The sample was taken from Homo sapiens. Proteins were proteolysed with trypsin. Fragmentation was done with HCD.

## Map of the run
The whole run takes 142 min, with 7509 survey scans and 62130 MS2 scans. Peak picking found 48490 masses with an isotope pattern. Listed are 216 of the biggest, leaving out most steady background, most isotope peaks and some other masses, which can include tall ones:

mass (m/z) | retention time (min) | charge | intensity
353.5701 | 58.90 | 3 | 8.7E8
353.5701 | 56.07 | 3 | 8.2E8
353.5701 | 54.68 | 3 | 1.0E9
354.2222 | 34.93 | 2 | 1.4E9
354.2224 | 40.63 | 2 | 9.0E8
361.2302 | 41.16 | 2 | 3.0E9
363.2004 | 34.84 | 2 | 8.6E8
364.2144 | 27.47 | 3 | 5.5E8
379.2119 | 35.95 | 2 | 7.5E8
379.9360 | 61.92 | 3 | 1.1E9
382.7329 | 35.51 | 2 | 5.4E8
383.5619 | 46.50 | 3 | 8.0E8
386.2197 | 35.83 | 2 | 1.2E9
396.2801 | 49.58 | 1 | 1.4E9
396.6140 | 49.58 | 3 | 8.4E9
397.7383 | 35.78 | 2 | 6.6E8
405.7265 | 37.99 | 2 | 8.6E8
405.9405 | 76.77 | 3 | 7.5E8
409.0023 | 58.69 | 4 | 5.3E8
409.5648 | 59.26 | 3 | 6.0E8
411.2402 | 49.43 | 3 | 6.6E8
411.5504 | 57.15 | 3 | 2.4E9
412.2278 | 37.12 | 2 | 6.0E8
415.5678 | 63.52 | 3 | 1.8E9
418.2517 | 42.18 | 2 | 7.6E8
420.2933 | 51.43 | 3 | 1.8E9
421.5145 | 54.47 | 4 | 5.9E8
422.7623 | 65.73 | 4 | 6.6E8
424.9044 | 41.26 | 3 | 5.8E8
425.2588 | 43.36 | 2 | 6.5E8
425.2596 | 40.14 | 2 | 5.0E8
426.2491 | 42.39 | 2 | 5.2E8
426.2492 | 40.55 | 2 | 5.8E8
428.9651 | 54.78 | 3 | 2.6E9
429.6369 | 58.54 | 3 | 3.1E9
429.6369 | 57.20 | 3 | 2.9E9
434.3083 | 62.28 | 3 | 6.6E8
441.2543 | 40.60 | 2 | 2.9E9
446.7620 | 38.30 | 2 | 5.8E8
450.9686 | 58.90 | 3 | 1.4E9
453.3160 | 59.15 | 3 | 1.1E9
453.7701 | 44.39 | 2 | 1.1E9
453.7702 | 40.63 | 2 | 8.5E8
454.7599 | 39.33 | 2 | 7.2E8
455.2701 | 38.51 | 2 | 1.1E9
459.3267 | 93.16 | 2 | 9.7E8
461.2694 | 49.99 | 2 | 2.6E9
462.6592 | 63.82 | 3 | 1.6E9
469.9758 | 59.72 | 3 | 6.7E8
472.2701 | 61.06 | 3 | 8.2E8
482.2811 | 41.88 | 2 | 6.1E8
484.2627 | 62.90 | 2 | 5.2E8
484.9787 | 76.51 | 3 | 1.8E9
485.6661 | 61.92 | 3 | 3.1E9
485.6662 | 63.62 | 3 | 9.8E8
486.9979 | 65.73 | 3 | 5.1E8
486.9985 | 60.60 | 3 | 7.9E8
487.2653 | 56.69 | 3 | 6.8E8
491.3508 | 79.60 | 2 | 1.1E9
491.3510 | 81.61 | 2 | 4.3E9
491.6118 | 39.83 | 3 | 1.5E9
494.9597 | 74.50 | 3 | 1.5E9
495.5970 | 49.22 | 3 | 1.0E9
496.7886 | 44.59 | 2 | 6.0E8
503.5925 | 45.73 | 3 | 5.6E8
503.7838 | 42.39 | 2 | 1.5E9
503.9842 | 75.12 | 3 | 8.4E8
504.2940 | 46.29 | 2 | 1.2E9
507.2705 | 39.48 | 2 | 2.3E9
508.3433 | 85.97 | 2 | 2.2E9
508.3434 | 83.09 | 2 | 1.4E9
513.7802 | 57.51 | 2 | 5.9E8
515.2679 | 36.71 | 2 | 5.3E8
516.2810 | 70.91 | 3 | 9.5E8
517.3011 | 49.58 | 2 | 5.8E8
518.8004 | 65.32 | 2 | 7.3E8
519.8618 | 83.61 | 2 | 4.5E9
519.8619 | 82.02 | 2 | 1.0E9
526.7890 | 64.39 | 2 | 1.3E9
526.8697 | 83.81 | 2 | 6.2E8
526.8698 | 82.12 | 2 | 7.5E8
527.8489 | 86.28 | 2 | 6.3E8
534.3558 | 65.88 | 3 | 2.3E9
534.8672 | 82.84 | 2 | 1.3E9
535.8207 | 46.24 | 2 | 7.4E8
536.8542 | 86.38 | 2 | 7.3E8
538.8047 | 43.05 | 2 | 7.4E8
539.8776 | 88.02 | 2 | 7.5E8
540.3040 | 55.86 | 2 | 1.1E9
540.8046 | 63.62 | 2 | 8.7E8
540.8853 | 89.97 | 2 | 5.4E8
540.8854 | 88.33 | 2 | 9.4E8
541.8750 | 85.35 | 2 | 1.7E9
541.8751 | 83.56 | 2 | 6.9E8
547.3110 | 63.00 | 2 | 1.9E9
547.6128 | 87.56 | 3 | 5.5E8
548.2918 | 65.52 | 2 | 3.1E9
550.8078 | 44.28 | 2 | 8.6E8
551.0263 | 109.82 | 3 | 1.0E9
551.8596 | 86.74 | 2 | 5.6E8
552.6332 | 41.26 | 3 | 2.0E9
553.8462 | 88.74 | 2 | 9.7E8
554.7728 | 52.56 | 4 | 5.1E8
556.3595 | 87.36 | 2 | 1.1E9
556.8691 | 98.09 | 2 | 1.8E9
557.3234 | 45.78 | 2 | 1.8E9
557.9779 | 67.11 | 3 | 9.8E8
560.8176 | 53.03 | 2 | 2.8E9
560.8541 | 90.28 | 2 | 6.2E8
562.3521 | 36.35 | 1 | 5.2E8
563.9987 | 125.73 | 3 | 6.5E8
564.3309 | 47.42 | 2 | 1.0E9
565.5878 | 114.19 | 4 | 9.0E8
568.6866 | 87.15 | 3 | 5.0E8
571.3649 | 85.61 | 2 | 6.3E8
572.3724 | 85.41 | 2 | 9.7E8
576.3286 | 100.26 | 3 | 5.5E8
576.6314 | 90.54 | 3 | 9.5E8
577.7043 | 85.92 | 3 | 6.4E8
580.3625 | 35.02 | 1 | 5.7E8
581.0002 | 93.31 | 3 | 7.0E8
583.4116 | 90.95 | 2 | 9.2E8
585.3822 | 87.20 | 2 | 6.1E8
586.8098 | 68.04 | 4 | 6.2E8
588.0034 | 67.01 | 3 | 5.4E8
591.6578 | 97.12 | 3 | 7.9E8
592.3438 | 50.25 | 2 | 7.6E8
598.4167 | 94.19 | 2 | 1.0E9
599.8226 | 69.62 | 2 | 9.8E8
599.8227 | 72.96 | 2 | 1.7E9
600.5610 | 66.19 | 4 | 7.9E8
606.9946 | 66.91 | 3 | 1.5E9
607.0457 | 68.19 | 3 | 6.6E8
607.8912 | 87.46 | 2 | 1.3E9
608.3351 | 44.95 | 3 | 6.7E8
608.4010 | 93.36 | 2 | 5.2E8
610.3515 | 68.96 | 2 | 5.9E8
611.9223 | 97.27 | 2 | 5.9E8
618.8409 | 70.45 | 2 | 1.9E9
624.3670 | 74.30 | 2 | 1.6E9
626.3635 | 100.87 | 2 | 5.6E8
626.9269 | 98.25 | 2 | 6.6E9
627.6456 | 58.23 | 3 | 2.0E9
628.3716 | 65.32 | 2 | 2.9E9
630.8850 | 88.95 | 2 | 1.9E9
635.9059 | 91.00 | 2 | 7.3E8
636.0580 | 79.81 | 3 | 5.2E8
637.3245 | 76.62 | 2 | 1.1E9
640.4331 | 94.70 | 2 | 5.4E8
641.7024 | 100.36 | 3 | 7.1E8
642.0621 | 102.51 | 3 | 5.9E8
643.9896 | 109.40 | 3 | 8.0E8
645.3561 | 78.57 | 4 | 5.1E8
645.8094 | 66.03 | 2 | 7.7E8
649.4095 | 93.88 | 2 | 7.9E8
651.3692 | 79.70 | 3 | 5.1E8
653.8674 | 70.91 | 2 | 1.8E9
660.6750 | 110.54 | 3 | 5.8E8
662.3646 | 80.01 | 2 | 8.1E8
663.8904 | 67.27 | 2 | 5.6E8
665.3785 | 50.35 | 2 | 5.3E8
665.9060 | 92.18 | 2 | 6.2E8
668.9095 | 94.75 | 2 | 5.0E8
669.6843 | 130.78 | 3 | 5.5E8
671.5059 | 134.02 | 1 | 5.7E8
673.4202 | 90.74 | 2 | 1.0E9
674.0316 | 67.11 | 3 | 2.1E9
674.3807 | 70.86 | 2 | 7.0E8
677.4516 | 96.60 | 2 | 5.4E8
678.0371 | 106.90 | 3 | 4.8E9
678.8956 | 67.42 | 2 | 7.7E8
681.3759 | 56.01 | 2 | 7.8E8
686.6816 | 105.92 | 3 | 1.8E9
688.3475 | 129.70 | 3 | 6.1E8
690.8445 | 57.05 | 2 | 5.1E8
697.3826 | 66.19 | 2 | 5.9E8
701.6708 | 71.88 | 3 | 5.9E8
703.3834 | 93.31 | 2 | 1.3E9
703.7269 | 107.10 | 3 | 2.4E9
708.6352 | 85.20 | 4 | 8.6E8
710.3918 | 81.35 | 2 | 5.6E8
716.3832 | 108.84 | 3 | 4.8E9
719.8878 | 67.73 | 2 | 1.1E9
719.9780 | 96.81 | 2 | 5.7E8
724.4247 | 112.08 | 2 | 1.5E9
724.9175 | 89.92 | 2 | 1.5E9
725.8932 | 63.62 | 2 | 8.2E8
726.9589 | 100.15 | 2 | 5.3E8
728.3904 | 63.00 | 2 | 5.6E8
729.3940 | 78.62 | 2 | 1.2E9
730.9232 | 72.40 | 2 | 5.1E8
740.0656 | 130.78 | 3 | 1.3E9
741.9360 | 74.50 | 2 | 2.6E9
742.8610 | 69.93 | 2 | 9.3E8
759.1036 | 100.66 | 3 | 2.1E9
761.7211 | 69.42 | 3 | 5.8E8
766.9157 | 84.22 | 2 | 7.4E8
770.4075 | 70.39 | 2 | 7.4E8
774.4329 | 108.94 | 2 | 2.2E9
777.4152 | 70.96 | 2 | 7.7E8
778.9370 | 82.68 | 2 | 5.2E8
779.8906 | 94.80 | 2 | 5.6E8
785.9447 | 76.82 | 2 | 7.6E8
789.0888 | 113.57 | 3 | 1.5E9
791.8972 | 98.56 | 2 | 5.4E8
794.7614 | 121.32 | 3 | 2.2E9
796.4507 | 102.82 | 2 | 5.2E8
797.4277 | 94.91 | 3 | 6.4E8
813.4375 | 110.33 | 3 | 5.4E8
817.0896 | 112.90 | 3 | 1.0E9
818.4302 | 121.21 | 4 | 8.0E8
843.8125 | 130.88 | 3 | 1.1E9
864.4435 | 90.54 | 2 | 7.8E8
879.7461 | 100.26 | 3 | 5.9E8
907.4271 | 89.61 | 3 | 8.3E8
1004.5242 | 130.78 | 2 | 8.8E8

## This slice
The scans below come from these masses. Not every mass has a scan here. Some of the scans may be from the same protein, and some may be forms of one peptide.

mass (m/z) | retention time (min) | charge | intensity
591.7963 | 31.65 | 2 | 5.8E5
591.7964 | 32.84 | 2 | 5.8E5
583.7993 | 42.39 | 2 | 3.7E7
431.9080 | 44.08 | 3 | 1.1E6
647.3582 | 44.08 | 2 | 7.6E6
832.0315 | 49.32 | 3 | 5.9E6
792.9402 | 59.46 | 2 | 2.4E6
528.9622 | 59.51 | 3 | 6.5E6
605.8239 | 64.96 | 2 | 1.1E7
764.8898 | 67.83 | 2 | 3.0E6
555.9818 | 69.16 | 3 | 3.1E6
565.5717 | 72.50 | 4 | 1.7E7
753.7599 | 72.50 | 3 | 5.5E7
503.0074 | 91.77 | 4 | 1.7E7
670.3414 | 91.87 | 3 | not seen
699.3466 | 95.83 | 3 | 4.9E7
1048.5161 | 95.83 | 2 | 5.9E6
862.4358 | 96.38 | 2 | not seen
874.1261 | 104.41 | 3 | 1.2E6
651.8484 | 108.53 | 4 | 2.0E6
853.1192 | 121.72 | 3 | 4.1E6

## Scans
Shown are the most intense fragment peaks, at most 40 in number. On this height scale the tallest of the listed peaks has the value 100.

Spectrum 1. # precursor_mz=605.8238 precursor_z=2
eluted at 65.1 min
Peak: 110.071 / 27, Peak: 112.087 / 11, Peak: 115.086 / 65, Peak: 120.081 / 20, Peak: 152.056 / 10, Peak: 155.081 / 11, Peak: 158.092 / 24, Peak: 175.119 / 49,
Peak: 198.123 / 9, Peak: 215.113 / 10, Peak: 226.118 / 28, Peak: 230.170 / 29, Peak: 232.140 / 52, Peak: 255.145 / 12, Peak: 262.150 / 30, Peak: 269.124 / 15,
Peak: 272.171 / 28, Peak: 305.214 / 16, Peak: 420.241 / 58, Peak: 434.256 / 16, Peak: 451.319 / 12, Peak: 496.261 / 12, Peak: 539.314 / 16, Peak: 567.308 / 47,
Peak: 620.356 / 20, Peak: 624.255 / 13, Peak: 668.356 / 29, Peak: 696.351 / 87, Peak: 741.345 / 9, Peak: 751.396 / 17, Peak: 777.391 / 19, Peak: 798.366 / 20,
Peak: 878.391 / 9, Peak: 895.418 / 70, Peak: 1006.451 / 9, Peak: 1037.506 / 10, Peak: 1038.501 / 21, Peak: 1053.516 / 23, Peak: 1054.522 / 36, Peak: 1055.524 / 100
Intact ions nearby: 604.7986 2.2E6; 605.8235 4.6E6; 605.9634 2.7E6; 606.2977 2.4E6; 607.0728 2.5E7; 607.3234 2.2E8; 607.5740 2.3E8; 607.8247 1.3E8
Labelled peaks: 112.087 [immonium R-NH3] | 158.092 [y(1)-NH3] | 175.119 [y(1)] | 215.113 [y(2)-NH3] | 232.140 [y(2)] | 305.214 [cleaved tag] | 434.256 [b(1)] | 620.356 [b(3)] | 751.396 [b(4)] | 777.391 [y(7)]
Call: [TMTpro]-EVSMVEGR
Reliability: firm, 99%
Other contenders: none found
Protein: EMILIN-2 (EMILIN2, Q9BXX0)

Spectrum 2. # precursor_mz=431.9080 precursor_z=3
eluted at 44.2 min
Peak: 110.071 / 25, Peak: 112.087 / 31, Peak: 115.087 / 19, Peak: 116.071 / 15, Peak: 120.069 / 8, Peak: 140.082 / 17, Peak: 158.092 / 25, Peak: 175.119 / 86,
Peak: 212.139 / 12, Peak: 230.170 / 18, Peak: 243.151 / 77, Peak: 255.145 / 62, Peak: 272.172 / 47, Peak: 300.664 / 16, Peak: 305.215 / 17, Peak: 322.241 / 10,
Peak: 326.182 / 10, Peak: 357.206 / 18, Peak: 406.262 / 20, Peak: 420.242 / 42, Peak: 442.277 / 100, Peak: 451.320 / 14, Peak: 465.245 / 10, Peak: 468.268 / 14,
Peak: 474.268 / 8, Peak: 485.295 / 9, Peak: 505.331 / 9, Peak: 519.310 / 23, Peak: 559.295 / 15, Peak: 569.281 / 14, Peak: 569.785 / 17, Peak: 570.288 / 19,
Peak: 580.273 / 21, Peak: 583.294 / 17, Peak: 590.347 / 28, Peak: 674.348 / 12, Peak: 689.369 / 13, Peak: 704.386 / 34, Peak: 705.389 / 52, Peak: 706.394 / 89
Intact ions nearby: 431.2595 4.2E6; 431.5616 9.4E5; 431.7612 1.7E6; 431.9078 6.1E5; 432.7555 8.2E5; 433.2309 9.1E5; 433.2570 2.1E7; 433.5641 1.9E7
Labelled peaks: 112.087 [immonium R-NH3] | 158.092 [y(1)-NH3] | 175.119 [y(1)] | 305.215 [cleaved tag] | 406.262 [b(1)] | 505.331 [b(2)] | 559.295 [y(6)]
Call: [TMTpro]-TVTEGGAAQR
Reliability: good, 90%
Other contenders: none found
Protein: Neurabin-1 (PPP1R9A, Q9ULJ8)

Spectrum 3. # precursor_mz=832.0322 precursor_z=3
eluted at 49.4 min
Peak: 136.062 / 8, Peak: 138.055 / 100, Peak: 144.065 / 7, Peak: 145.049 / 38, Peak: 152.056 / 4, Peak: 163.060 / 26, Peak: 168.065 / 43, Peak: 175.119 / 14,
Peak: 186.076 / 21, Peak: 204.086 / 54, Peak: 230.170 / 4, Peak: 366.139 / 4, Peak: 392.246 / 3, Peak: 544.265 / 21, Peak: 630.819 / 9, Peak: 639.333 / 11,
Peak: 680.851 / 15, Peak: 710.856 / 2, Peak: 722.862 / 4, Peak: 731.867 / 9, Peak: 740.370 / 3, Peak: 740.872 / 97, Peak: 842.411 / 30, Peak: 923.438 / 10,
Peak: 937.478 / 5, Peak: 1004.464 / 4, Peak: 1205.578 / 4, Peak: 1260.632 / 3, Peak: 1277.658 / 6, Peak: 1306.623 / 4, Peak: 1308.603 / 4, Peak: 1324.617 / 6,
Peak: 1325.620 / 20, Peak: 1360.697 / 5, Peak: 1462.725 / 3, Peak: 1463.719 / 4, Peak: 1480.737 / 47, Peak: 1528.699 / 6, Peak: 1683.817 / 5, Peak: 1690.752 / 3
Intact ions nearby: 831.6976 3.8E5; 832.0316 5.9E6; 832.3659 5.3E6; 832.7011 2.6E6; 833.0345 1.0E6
Labelled peaks: 138.055 [ox HexNAc fragment] | 144.065 [ox HexNAc fragment] | 168.065 [ox HexNAc-2H2O] | 175.119 [y(1)] | 186.076 [ox HexNAc-H2O] | 204.086 [ox HexNAc] | 366.139 [ox HexHexNAc] | 392.246 [b(1)] | 544.265 [y(4)] | 639.333 [Y0++] | 740.872 [Y1++] | 842.411 [Y2++] | 923.438 [Y3++] | 1004.464 [Y4++] | 1277.658 [Y0] | 1480.737 [Y1] | 1683.817 [Y2]
Call: [TMTpro]-SLN[Glycan:HexNAc2Hex5]DTMHR
Reliability: good, 90%
Other contenders: none found
Protein: EMILIN-2 (EMILIN2, Q9BXX0)

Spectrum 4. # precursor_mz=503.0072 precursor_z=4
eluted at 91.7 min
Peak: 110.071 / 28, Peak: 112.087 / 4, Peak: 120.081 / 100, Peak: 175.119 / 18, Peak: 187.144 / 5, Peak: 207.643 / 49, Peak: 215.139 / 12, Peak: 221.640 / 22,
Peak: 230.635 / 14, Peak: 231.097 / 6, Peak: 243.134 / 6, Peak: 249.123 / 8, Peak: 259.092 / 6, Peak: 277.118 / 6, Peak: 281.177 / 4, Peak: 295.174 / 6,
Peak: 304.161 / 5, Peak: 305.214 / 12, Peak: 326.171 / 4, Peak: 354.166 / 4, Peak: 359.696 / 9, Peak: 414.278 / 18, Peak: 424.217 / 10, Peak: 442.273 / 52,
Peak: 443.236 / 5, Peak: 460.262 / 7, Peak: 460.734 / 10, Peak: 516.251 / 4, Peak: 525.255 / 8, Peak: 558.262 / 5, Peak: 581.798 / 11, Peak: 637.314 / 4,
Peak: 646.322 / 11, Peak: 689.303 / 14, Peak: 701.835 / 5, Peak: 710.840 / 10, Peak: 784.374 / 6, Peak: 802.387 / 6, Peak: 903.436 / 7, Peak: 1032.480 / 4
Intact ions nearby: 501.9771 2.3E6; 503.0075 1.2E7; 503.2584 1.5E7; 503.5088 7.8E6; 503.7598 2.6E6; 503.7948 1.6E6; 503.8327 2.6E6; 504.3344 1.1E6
Labelled peaks: 110.071 [immonium H] | 112.087 [immonium R-NH3] | 120.081 [immonium F] | 175.119 [y(1)] | 187.144 [TI-CO internal] | 215.139 [TI internal] | 221.640 [b(1)++] | 230.635 [y(3)++] | 231.097 [ET internal] | 243.134 [EL internal] | 249.123 [FE-CO internal] | 259.092 [EE internal] | 277.118 [FE internal] | 295.174 [b(2)++] | 304.161 [y(2)] | 305.214 [cleaved tag] | 359.696 [b(3)++] | 414.278 [a(1)] | 424.217 [b(4)++] | 442.273 [b(1)] | 443.236 [y(3)-NH3] | 460.262 [y(3)] | 460.734 [y(7)++] | 516.251 [y(8)-H2O++] | 525.255 [y(8)++] | 558.262 [y(4)-NH3] | 581.798 [y(9)++] | 637.314 [y(10)-H2O++] | 646.322 [y(10)++] | 689.303 [y(5)-NH3] | 701.835 [y(11)-H2O++] | 710.840 [y(11)++] | 784.374 [y(12)++] | 802.387 [y(6)-NH3] | 903.436 [y(7)-NH3] | 1032.480 [y(8)-NH3]
Call: [TMTpro]-HFEELETIMDRER
Reliability: firm, 99%
Other contenders: none found
Protein: SWI/SNF complex subunit SMARCC2 (SMARCC2, Q8TAQ2)

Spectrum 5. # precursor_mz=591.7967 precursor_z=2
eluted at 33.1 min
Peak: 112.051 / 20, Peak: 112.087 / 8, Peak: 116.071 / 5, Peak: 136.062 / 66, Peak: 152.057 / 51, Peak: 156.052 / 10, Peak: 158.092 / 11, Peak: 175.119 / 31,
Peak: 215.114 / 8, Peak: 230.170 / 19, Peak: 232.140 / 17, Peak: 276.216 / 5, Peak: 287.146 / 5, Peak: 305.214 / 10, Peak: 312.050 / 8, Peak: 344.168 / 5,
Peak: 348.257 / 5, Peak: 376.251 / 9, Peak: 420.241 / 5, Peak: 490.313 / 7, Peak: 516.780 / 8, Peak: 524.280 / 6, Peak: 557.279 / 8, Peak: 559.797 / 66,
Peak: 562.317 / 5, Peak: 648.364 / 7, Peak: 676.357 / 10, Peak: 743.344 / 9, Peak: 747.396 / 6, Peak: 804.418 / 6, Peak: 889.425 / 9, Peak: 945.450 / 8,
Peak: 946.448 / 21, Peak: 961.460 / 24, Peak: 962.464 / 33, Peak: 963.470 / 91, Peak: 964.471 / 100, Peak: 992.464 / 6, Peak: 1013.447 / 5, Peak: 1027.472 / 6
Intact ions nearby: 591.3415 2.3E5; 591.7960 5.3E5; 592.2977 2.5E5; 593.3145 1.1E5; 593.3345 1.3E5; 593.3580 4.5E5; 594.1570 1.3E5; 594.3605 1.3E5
Labelled peaks: 112.087 [immonium R-NH3] | 158.092 [y(1)-NH3] | 175.119 [y(1)] | 215.114 [y(2)-NH3] | 232.140 [y(2)] | 305.214 [cleaved tag] | 348.257 [a(1)] | 376.251 [b(1)] | 557.279 [y(6)-CH4SO] | 559.797 [parent-CH4SO++] | 562.317 [b(3)] | 648.364 [a(4)] | 676.357 [b(4)] | 743.344 [y(8)-CH4SO] | 747.396 [b(5)] | 804.418 [b(6)]
Call: [TMTpro]-AGENAGM[Oxidation]GR
Reliability: good, 90%
Other contenders: none found
Protein: EMILIN-2 (EMILIN2, Q9BXX0)

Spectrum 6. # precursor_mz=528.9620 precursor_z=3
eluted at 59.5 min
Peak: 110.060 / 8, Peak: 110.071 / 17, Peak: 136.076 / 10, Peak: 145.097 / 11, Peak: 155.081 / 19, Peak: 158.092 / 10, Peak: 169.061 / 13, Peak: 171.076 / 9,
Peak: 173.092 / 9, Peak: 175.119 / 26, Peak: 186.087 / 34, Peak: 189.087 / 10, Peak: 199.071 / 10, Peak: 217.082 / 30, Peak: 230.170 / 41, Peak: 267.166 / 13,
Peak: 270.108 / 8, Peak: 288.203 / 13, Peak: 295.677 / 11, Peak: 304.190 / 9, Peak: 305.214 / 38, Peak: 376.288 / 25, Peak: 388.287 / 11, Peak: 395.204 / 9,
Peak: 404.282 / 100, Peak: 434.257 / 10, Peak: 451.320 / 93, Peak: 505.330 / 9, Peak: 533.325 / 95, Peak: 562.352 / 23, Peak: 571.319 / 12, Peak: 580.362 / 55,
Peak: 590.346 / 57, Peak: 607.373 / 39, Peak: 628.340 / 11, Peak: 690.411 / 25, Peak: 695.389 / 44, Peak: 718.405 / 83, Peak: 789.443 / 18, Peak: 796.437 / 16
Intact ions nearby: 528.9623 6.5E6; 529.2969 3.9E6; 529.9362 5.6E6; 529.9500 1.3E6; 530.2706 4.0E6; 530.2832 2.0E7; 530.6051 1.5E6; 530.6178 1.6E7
Labelled peaks: 145.097 [AT-CO internal] | 155.081 [AT-H2O internal] | 158.092 [GQ-CO internal] | 173.092 [AT internal] | 186.087 [GQ internal] | 189.087 [TD-CO internal] | 199.071 [TD-H2O internal] | 217.082 [TD internal] | 305.214 [cleaved tag] | 376.288 [a(1)] | 404.282 [b(1)] | 451.320 [y(1)] | 505.330 [a(2)] | 533.325 [b(2)] | 562.352 [a(3)] | 580.362 [y(2)] | 590.346 [b(3)] | 690.411 [a(4)] | 695.389 [y(3)] | 718.405 [b(4)] | 789.443 [b(5)] | 796.437 [y(4)]
Call: [TMTpro]-VEGQATDEK[TMTpro]
Reliability: firm, 99%
Other contenders: none found
Protein: SWI/SNF complex subunit SMARCC2 (SMARCC2, Q8TAQ2)

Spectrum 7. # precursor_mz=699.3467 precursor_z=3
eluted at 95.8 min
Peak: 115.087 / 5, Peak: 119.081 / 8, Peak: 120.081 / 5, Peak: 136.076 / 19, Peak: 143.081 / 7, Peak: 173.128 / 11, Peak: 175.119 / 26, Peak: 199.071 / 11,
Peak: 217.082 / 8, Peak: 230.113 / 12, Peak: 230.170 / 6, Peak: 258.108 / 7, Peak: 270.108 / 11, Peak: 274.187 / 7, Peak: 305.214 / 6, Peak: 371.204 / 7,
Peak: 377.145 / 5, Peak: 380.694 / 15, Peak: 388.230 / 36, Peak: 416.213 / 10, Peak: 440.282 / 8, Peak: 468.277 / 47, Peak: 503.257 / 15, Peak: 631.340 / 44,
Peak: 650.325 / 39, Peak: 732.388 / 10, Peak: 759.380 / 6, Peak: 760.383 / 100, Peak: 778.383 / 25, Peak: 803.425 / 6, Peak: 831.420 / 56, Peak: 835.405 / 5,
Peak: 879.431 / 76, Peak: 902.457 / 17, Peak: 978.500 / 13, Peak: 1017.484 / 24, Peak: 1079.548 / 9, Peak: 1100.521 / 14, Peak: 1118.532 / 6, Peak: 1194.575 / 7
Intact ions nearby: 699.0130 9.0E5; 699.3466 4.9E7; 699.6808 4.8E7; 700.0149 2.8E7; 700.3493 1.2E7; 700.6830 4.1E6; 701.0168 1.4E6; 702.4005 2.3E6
Labelled peaks: 115.087 [AA-CO internal] | 120.081 [immonium F] | 136.076 [immonium Y] | 143.081 [AA internal] | 175.119 [y(1)] | 199.071 [DT-H2O internal] | 217.082 [DT internal] | 230.113 [TQ internal] | 258.108 [AAD internal] | 274.187 [y(2)] | 305.214 [cleaved tag] | 371.204 [y(3)-NH3] | 377.145 [FDN internal] | 380.694 [y(6)-H2O++] | 388.230 [y(3)] | 440.282 [a(1)] | 468.277 [b(1)] | 503.257 [y(4)] | 631.340 [b(2)] | 650.325 [y(5)] | 732.388 [a(3)] | 760.383 [b(3)] | 778.383 [y(6)] | 803.425 [a(4)] | 831.420 [b(4)] | 879.431 [y(7)] | 902.457 [b(5)] | 978.500 [y(8)] | 1017.484 [b(6)] | 1079.548 [y(9)] | 1100.521 [b(7)-H2O] | 1118.532 [b(7)] | 1194.575 [y(10)]
Call: [TMTpro]-YYEAADTVTQFDNVR
Reliability: firm, 99%
Other contenders: none found
Protein: SWI/SNF complex subunit SMARCC2 (SMARCC2, Q8TAQ2)

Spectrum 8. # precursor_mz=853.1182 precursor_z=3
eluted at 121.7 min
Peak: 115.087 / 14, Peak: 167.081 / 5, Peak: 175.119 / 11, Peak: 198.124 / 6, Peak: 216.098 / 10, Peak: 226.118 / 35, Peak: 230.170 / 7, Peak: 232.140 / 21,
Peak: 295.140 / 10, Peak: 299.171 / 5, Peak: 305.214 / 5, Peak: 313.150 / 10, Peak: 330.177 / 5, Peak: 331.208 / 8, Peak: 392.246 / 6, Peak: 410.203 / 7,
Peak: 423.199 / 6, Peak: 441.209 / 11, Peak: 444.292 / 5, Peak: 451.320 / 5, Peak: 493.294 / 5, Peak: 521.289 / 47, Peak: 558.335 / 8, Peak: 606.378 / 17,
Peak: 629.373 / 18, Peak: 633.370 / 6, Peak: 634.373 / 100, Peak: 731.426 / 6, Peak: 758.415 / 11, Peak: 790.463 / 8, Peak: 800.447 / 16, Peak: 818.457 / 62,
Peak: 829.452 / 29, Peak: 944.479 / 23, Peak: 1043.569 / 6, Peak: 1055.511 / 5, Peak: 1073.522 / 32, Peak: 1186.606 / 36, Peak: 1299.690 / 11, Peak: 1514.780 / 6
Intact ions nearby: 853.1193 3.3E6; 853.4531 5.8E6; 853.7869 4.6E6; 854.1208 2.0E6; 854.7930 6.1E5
Labelled peaks: 175.119 [y(1)] | 198.124 [PQ-CO internal] | 216.098 [QS internal] | 226.118 [PQ internal] | 232.140 [y(2)] | 295.140 [SPQ-H2O internal] | 299.171 [ANL internal] | 305.214 [cleaved tag] | 313.150 [SPQ internal] | 331.208 [y(3)] | 392.246 [b(1)] | 410.203 [PSPQ internal] | 441.209 [PQSQ internal] | 444.292 [y(4)] | 493.294 [a(2)] | 521.289 [b(2)] | 558.335 [y(5)] | 606.378 [a(3)] | 629.373 [y(6)] | 634.373 [b(3)] | 731.426 [b(4)] | 758.415 [y(7)] | 790.463 [a(5)] | 800.447 [b(5)-H2O] | 818.457 [b(5)] | 829.452 [y(8)] | 944.479 [y(9)] | 1043.569 [b(7)] | 1055.511 [y(10)-H2O] | 1073.522 [y(10)] | 1186.606 [y(11)] | 1299.690 [y(12)] | 1514.780 [y(14)]
Call: [TMTpro]-SEIPSPQSQLLEDAEANLVGR
Reliability: firm, 99%
Other contenders: none found
Protein: Neurabin-1 (PPP1R9A, Q9ULJ8)

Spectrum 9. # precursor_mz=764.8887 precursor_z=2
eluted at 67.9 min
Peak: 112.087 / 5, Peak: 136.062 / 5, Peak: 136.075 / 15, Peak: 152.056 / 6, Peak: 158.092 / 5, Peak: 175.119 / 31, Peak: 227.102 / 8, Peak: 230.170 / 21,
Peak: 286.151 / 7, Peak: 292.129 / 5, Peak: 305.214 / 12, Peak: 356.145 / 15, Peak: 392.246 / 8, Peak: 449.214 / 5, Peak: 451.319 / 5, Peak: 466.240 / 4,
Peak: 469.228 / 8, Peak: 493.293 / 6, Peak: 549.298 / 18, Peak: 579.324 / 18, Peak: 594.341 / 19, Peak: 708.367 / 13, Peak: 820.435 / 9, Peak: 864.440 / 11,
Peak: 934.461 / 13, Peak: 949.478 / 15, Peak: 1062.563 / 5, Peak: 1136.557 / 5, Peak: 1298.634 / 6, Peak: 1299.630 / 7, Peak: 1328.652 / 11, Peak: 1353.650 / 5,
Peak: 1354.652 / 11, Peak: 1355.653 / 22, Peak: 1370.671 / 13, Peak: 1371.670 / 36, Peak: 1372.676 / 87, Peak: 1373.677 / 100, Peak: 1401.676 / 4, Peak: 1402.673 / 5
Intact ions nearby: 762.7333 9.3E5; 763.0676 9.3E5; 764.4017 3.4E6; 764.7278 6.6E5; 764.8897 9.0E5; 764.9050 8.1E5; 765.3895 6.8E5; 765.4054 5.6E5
Labelled peaks: 112.087 [immonium R-NH3] | 158.092 [y(1)-NH3] | 175.119 [y(1)] | 305.214 [cleaved tag] | 549.298 [y(5)] | 864.440 [y(8)] | 1354.652 [b(11)]
Call: [TMTpro]-GSTDSLDSLSSR
Reliability: fair, 70%
Other contenders: none found
Protein: Neurabin-1 (PPP1R9A, Q9ULJ8), if the peptide is right
Likely interfering peptide: [TMTpro]-STTPEELYQR (2+), giving 466.240 [y(3)] | 493.293 [b(2)] | 579.324 [y(4)] | 594.341 [b(3)] | 708.367 [y(5)] | 820.435 [b(5)] | 934.461 [y(7)] | 949.478 [b(6)] | 1062.563 [b(7)] | 1136.557 [y(9)]

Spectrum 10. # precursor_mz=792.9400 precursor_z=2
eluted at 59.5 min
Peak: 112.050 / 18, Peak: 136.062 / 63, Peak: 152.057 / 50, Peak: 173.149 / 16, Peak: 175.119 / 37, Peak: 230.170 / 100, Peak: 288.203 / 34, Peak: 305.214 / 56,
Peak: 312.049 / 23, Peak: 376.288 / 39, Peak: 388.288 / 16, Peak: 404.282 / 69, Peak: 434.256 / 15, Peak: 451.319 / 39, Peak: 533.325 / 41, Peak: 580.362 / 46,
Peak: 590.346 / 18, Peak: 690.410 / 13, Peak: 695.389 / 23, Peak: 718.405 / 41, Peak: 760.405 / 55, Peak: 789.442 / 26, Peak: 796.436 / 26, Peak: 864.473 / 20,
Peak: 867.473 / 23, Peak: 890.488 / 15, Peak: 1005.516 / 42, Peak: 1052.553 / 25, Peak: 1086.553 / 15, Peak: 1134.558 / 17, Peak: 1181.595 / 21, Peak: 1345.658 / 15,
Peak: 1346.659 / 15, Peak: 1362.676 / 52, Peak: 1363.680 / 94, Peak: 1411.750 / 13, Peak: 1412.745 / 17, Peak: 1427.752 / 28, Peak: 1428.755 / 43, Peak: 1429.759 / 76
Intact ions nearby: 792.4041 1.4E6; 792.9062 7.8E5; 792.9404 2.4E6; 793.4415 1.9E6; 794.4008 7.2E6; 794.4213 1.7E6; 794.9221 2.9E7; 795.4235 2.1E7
The same neutral mass as scan 6, in a different charge state and at about the same time. Recurring here: that scan's b(2), b(3), b(4), b(5), y(1), y(2), y(3) and y(4).
Labelled peaks: 305.214 [cleaved tag] | 376.288 [a(1)] | 404.282 [b(1)] | 451.319 [y(1)] | 533.325 [b(2)] | 580.362 [y(2)] | 590.346 [b(3)] | 690.410 [a(4)] | 695.389 [y(3)] | 718.405 [b(4)] | 789.442 [b(5)] | 796.436 [y(4)] | 867.473 [y(5)] | 890.488 [b(6)] | 1005.516 [b(7)] | 1052.553 [y(7)] | 1134.558 [b(8)] | 1181.595 [y(8)]
Call: [TMTpro]-VEGQATDEK[TMTpro]
Reliability: firm, 99%
Other contenders: none found
Protein: SWI/SNF complex subunit SMARCC2 (SMARCC2, Q8TAQ2)

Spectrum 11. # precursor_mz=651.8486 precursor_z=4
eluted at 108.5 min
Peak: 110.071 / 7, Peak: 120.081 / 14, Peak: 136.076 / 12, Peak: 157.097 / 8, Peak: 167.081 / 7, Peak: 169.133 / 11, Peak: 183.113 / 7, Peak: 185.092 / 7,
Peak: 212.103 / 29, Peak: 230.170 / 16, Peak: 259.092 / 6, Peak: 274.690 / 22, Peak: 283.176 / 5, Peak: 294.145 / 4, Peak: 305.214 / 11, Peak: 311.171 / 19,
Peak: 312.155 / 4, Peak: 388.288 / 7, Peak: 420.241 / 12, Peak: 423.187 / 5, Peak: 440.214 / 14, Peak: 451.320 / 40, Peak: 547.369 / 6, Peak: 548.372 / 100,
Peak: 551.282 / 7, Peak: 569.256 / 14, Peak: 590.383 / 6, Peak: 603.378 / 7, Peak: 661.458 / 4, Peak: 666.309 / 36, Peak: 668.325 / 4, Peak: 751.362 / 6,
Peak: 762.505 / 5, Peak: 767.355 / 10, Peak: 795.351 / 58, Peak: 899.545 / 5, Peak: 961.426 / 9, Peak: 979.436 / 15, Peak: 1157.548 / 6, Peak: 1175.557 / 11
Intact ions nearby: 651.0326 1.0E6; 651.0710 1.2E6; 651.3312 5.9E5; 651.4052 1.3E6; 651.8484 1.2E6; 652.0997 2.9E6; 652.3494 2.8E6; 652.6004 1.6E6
Labelled peaks: 157.097 [PS-CO internal] | 167.081 [PS-H2O internal] | 185.092 [PS internal] | 212.103 [PN internal] | 259.092 [EE internal] | 274.690 [y(2)++] | 305.214 [cleaved tag] | 311.171 [VPN internal] | 420.241 [b(1)] | 440.214 [PNVE internal] | 451.320 [y(1)] | 548.372 [y(2)] | 551.282 [b(2)] | 569.256 [PNVEE internal] | 661.458 [y(3)] | 666.309 [b(3)] | 668.325 [PNVEEV internal] | 762.505 [y(4)] | 767.355 [a(4)] | 795.351 [b(4)] | 961.426 [b(6)-H2O] | 979.436 [b(6)] | 1157.548 [b(8)-H2O] | 1175.557 [b(8)]
Call: [TMTpro]-DMDEPSPVPNVEEVTLPK[TMTpro]
Reliability: firm, 99%
Other contenders: none found
Protein: SWI/SNF complex subunit SMARCC2 (SMARCC2, Q8TAQ2)

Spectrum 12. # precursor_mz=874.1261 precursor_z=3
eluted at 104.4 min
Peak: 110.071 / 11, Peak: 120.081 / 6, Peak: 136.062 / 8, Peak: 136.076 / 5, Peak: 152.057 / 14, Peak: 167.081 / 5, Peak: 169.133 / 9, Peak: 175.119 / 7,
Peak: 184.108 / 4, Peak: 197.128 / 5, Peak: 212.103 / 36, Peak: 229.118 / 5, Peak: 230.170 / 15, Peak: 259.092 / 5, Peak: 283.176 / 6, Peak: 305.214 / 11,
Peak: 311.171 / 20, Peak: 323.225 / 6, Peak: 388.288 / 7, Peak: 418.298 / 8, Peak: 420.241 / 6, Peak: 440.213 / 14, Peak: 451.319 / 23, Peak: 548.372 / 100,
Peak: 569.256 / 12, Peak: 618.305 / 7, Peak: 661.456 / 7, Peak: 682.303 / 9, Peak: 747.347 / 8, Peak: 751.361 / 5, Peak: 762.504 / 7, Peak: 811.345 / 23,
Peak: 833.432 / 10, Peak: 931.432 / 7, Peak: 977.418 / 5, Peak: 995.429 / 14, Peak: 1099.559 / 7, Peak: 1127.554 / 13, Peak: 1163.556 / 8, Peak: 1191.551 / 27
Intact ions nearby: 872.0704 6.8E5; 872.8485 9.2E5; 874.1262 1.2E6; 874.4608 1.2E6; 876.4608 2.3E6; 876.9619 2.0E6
Against scan 11, this peptide measures about 15.99 Da heavier. Shared peaks include scan 11's b(1), y(1), y(2), y(3) and y(4). Moved by the same mass: scan 11's b(3) to 682.303, b(4) to 811.345, b(6) to 995.429, b(8) to 1191.551.
Labelled peaks: 169.133 [PV-CO internal] | 184.108 [PN-CO internal] | 197.128 [PV internal] | 212.103 [PN internal] | 229.118 [VE internal] | 259.092 [EE internal] | 305.214 [cleaved tag] | 311.171 [VPN internal] | 420.241 [b(1)] | 440.213 [PNVE internal] | 451.319 [y(1)] | 548.372 [y(2)] | 569.256 [PNVEE internal] | 618.305 [b(3)-CH4SO] | 661.456 [y(3)] | 682.303 [b(3)] | 747.347 [b(4)-CH4SO] | 762.504 [y(4)] | 811.345 [b(4)] | 931.432 [b(6)-CH4SO] | 977.418 [b(6)-H2O] | 995.429 [b(6)] | 1127.554 [b(8)-CH4SO] | 1163.556 [a(8)] | 1191.551 [b(8)]
Call: [TMTpro]-DM[Oxidation]DEPSPVPNVEEVTLPK[TMTpro]
Reliability: firm, 99%
Other contenders: none found
Protein: SWI/SNF complex subunit SMARCC2 (SMARCC2, Q8TAQ2)

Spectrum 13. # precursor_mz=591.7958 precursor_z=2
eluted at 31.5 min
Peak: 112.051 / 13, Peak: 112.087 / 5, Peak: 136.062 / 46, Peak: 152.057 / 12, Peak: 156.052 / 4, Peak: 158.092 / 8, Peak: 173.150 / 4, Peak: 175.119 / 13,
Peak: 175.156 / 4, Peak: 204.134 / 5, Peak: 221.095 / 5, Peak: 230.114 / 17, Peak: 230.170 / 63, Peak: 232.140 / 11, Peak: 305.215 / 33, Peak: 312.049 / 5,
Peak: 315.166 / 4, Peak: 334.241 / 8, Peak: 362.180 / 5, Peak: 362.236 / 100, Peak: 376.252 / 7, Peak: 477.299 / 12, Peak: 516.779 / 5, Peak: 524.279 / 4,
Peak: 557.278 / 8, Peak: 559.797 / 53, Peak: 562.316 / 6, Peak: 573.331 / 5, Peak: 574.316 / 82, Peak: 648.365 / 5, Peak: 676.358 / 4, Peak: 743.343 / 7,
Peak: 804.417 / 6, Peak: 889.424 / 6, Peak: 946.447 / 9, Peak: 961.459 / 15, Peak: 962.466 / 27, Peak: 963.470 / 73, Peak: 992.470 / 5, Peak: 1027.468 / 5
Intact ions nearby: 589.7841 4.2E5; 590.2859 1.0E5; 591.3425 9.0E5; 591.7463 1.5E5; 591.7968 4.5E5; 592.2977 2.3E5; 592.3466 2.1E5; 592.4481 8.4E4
The same precursor as scan 5, but 2 min earlier. The peaks in common include that scan's b(1), b(3), b(4), b(6), y(1) and y(2).
Labelled peaks: 112.087 [immonium R-NH3] | 158.092 [y(1)-NH3] | 175.119 [y(1)] | 232.140 [y(2)] | 305.215 [cleaved tag] | 376.252 [b(1)] | 557.278 [y(6)-CH4SO] | 559.797 [parent-CH4SO++] | 562.316 [b(3)] | 648.365 [a(4)] | 676.358 [b(4)] | 743.343 [y(8)-CH4SO] | 804.417 [b(6)]
Call: [TMTpro]-AGENAGM[Oxidation]GR
Reliability: good, 90%
Other contenders: none found
Protein: EMILIN-2 (EMILIN2, Q9BXX0)

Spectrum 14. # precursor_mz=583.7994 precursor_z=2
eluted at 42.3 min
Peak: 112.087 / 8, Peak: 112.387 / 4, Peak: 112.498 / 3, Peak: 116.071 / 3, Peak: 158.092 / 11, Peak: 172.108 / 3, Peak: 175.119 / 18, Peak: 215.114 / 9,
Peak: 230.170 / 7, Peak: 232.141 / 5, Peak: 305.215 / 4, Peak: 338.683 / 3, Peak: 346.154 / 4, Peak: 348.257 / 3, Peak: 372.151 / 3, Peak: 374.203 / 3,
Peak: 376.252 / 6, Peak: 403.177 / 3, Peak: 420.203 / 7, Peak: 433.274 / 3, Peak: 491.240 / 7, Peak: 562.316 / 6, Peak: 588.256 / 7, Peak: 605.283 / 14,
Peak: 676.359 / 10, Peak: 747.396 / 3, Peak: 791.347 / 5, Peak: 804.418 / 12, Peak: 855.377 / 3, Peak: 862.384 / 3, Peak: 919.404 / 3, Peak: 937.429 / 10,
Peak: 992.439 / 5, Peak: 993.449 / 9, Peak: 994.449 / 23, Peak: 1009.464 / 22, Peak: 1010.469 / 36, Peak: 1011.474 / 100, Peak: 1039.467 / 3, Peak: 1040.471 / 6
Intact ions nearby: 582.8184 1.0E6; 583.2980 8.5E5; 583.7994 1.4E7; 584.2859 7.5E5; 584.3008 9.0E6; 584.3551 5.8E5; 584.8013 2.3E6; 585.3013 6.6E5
Relative to scan 13, the neutral mass is about 15.99 Da lighter. Recurring here: that scan's b(1), b(3), b(4), b(6), y(1) and y(2).
Labelled peaks: 112.087 [immonium R-NH3] | 158.092 [y(1)-NH3] | 175.119 [y(1)] | 215.114 [y(2)-NH3] | 232.141 [y(2)] | 305.215 [cleaved tag] | 346.154 [y(3)-NH3] | 348.257 [a(1)] | 372.151 [GENA internal] | 376.252 [b(1)] | 403.177 [y(4)-NH3] | 420.203 [y(4)] | 433.274 [b(2)] | 491.240 [y(5)] | 562.316 [b(3)] | 588.256 [y(6)-NH3] | 605.283 [y(6)] | 676.359 [b(4)] | 747.396 [b(5)] | 791.347 [y(8)] | 804.418 [b(6)]
Call: [TMTpro]-AGENAGMGR
Reliability: firm, 99%
Other contenders: none found
Protein: EMILIN-2 (EMILIN2, Q9BXX0)

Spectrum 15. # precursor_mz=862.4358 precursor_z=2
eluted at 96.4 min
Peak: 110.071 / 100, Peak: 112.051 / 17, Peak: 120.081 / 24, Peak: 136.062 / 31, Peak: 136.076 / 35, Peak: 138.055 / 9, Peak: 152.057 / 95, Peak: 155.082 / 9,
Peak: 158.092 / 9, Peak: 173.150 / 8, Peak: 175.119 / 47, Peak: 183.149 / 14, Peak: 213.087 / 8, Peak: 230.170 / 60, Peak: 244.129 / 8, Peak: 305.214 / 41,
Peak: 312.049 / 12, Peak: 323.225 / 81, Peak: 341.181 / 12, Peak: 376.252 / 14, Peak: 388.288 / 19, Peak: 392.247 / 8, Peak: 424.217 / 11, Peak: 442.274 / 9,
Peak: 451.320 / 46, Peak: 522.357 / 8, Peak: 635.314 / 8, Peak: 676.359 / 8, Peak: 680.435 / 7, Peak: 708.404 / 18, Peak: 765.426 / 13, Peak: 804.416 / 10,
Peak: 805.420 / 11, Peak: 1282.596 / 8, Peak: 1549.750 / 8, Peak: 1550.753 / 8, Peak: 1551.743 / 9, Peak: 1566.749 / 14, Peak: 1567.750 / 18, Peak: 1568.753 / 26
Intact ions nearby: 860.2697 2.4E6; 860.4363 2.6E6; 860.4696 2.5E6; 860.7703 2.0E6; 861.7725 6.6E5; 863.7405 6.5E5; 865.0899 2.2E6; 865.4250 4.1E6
Labelled peaks: 110.071 [immonium H] | 120.081 [immonium F] | 158.092 [y(1)-NH3] | 175.119 [y(1)] | 305.214 [cleaved tag] | 442.274 [b(1)] | 635.314 [y(5)] | 1282.596 [y(10)] | 1549.750 [b(10)] | 1550.753 [b(10) isotope]
Call: [TMTpro]-HFEELETIMDR
Reliability: good, 90%
Other contenders: none found
Protein: SWI/SNF complex subunit SMARCC2 (SMARCC2, Q8TAQ2) (or a close relative)

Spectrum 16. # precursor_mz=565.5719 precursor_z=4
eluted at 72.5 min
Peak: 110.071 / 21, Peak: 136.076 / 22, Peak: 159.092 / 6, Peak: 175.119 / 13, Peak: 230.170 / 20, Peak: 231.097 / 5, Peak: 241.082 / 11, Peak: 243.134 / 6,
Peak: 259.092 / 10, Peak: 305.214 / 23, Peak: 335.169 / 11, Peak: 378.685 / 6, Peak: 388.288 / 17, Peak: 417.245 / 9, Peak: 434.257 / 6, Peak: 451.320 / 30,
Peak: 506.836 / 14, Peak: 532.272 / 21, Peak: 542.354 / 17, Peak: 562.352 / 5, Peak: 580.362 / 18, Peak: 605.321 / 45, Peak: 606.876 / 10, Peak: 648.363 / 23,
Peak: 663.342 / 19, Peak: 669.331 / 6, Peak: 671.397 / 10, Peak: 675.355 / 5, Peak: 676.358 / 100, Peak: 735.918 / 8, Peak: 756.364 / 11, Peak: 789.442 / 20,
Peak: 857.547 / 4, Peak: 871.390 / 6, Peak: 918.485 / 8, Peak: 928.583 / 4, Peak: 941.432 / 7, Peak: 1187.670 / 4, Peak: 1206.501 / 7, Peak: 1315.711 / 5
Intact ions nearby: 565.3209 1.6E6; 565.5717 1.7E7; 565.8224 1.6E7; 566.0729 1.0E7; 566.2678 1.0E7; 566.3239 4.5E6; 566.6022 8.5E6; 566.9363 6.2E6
Labelled peaks: 231.097 [EE-CO internal] | 241.082 [EE-H2O internal] | 243.134 [IE internal] | 259.092 [EE internal] | 305.214 [cleaved tag] | 434.257 [b(1)] | 451.320 [y(1)] | 506.836 [y(3)++] | 542.354 [y(4)++] | 562.352 [y(2)-H2O] | 580.362 [y(2)] | 605.321 [b(4)] | 606.876 [y(5)++] | 648.363 [a(5)] | 671.397 [y(6)++] | 676.358 [b(5)] | 735.918 [y(7)++] | 789.442 [b(6)] | 918.485 [b(7)]
Call: [TMTpro]-EGGGAIEEEAK[TMTpro]EK[TMTpro]
Reliability: firm, 99%
Other contenders: none found
Protein: SWI/SNF complex subunit SMARCC2 (SMARCC2, Q8TAQ2)
Likely interfering peptide: [TMTpro]-WGDYDSHDIER (3+), giving 175.119 [y(1)] | 417.245 [y(3)] | 532.272 [y(4)] | 663.342 [b(3)] | 669.331 [y(5)] | 756.364 [y(6)] | 871.390 [y(7)] | 941.432 [b(5)] | 1206.501 [y(10)]

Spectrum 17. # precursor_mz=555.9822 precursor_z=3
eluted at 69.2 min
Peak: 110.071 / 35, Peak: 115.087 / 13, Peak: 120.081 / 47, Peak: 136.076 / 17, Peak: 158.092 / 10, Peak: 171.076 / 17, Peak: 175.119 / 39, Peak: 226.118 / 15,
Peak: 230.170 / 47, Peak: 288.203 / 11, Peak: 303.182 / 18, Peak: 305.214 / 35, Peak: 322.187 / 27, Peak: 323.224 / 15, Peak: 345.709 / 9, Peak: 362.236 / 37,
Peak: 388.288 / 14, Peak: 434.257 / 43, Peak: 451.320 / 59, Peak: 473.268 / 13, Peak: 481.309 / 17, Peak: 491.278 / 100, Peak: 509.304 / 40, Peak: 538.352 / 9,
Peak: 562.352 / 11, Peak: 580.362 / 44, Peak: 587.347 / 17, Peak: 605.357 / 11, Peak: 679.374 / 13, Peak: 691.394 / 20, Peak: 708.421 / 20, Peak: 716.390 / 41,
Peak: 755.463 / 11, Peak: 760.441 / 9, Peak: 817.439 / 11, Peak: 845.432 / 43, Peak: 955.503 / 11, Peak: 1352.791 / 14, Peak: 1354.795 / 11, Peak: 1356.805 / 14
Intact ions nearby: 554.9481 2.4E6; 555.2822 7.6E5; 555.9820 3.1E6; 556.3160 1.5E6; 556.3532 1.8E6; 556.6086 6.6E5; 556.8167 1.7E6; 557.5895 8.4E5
Labelled peaks: 226.118 [PQ internal] | 305.214 [cleaved tag] | 345.709 [y(3)-H2O++] | 434.257 [b(1)] | 451.320 [y(1)] | 473.268 [b(2)-H2O] | 491.278 [b(2)] | 562.352 [y(2)-H2O] | 580.362 [y(2)] | 691.394 [y(3)-NH3] | 708.421 [y(3)] | 716.390 [b(4)] | 817.439 [a(5)] | 845.432 [b(5)]
Call: [TMTpro]-EGPQELQEK[TMTpro]
Reliability: firm, 99%
Other contenders: none found
Protein: EMILIN-2 (EMILIN2, Q9BXX0)

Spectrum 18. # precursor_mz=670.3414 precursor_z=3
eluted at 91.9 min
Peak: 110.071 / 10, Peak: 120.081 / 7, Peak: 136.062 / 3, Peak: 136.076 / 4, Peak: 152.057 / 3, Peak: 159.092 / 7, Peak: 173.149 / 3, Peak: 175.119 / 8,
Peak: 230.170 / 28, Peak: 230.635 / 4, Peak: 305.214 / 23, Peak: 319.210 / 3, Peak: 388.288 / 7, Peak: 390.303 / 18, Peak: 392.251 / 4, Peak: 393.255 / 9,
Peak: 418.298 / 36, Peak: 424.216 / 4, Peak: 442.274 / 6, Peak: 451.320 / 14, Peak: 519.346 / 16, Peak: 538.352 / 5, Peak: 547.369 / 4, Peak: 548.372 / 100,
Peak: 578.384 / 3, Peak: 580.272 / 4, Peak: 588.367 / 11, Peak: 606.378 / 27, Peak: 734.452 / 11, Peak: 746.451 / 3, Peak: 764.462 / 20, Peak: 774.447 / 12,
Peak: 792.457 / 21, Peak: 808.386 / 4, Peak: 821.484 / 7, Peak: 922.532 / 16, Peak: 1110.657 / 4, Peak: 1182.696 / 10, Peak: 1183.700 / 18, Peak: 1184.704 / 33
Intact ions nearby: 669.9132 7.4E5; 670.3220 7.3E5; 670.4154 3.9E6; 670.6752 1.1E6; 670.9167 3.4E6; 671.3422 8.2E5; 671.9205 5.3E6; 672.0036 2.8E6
Same neutral mass as scan 4, at another charge and at about the same time. Shared peaks include scan 4's b(1), b(4)++, y(1) and y(3)++.
Labelled peaks: 110.071 [immonium H] | 120.081 [immonium F] | 175.119 [y(1)] | 230.635 [y(3)++] | 305.214 [cleaved tag] | 424.216 [b(4)++] | 442.274 [b(1)]
Call: [TMTpro]-HFEELETIMDRER
Reliability: good, 90%
Other contenders: none found
Protein: SWI/SNF complex subunit SMARCC2 (SMARCC2, Q8TAQ2)

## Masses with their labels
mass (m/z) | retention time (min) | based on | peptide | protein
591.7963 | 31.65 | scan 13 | [TMTpro]-AGENAGM[Oxidation]GR | EMILIN2
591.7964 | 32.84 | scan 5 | [TMTpro]-AGENAGM[Oxidation]GR | EMILIN2
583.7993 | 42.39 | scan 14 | [TMTpro]-AGENAGMGR | EMILIN2
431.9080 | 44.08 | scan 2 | [TMTpro]-TVTEGGAAQR | PPP1R9A
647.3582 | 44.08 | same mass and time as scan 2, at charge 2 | [TMTpro]-TVTEGGAAQR | PPP1R9A
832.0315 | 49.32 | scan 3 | [TMTpro]-SLN[Glycan:HexNAc2Hex5]DTMHR | EMILIN2
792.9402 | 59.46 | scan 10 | [TMTpro]-VEGQATDEK[TMTpro] | SMARCC2
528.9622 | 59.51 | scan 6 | [TMTpro]-VEGQATDEK[TMTpro] | SMARCC2
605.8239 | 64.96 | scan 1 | [TMTpro]-EVSMVEGR | EMILIN2
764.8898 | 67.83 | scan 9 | [TMTpro]-GSTDSLDSLSSR (uncertain) | PPP1R9A, if the peptide is right
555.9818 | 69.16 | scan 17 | [TMTpro]-EGPQELQEK[TMTpro] | EMILIN2
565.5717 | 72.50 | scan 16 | [TMTpro]-EGGGAIEEEAK[TMTpro]EK[TMTpro] | SMARCC2
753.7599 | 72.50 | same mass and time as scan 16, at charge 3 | [TMTpro]-EGGGAIEEEAK[TMTpro]EK[TMTpro] | SMARCC2
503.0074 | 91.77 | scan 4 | [TMTpro]-HFEELETIMDRER | SMARCC2
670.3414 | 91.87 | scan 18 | [TMTpro]-HFEELETIMDRER | SMARCC2
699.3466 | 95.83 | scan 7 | [TMTpro]-YYEAADTVTQFDNVR | SMARCC2
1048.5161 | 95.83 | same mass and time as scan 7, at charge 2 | [TMTpro]-YYEAADTVTQFDNVR | SMARCC2
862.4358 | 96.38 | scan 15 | [TMTpro]-HFEELETIMDR | SMARCC2 (or a close relative)
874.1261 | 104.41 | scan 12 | [TMTpro]-DM[Oxidation]DEPSPVPNVEEVTLPK[TMTpro] | SMARCC2
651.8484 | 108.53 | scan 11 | [TMTpro]-DMDEPSPVPNVEEVTLPK[TMTpro] | SMARCC2
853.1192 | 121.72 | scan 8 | [TMTpro]-SEIPSPQSQLLEDAEANLVGR | PPP1R9A

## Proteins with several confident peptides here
- Scans 1, 3, 5, 13, 14 and 17: 4 peptides of EMILIN-2 (EMILIN2, Q9BXX0). These scans cover residues 174-182, 585-592, 634-642 and 698-705 of its 1053 residues.
- Scans 2 and 8: 2 peptides of Neurabin-1 (PPP1R9A, Q9ULJ8). These scans cover residues 334-354 and 538-547 of its 1098 residues. Scan 9 may belong here too.
- Scans 4, 6, 7, 10, 11, 12, 15, 16 and 18: 6 peptides of SWI/SNF complex subunit SMARCC2 (SMARCC2, Q8TAQ2). These scans cover residues 14-28, 342-359, 761-769, 777-789 and 905-917 of its 1214 residues. 1 of the peptides could also come from a close relative.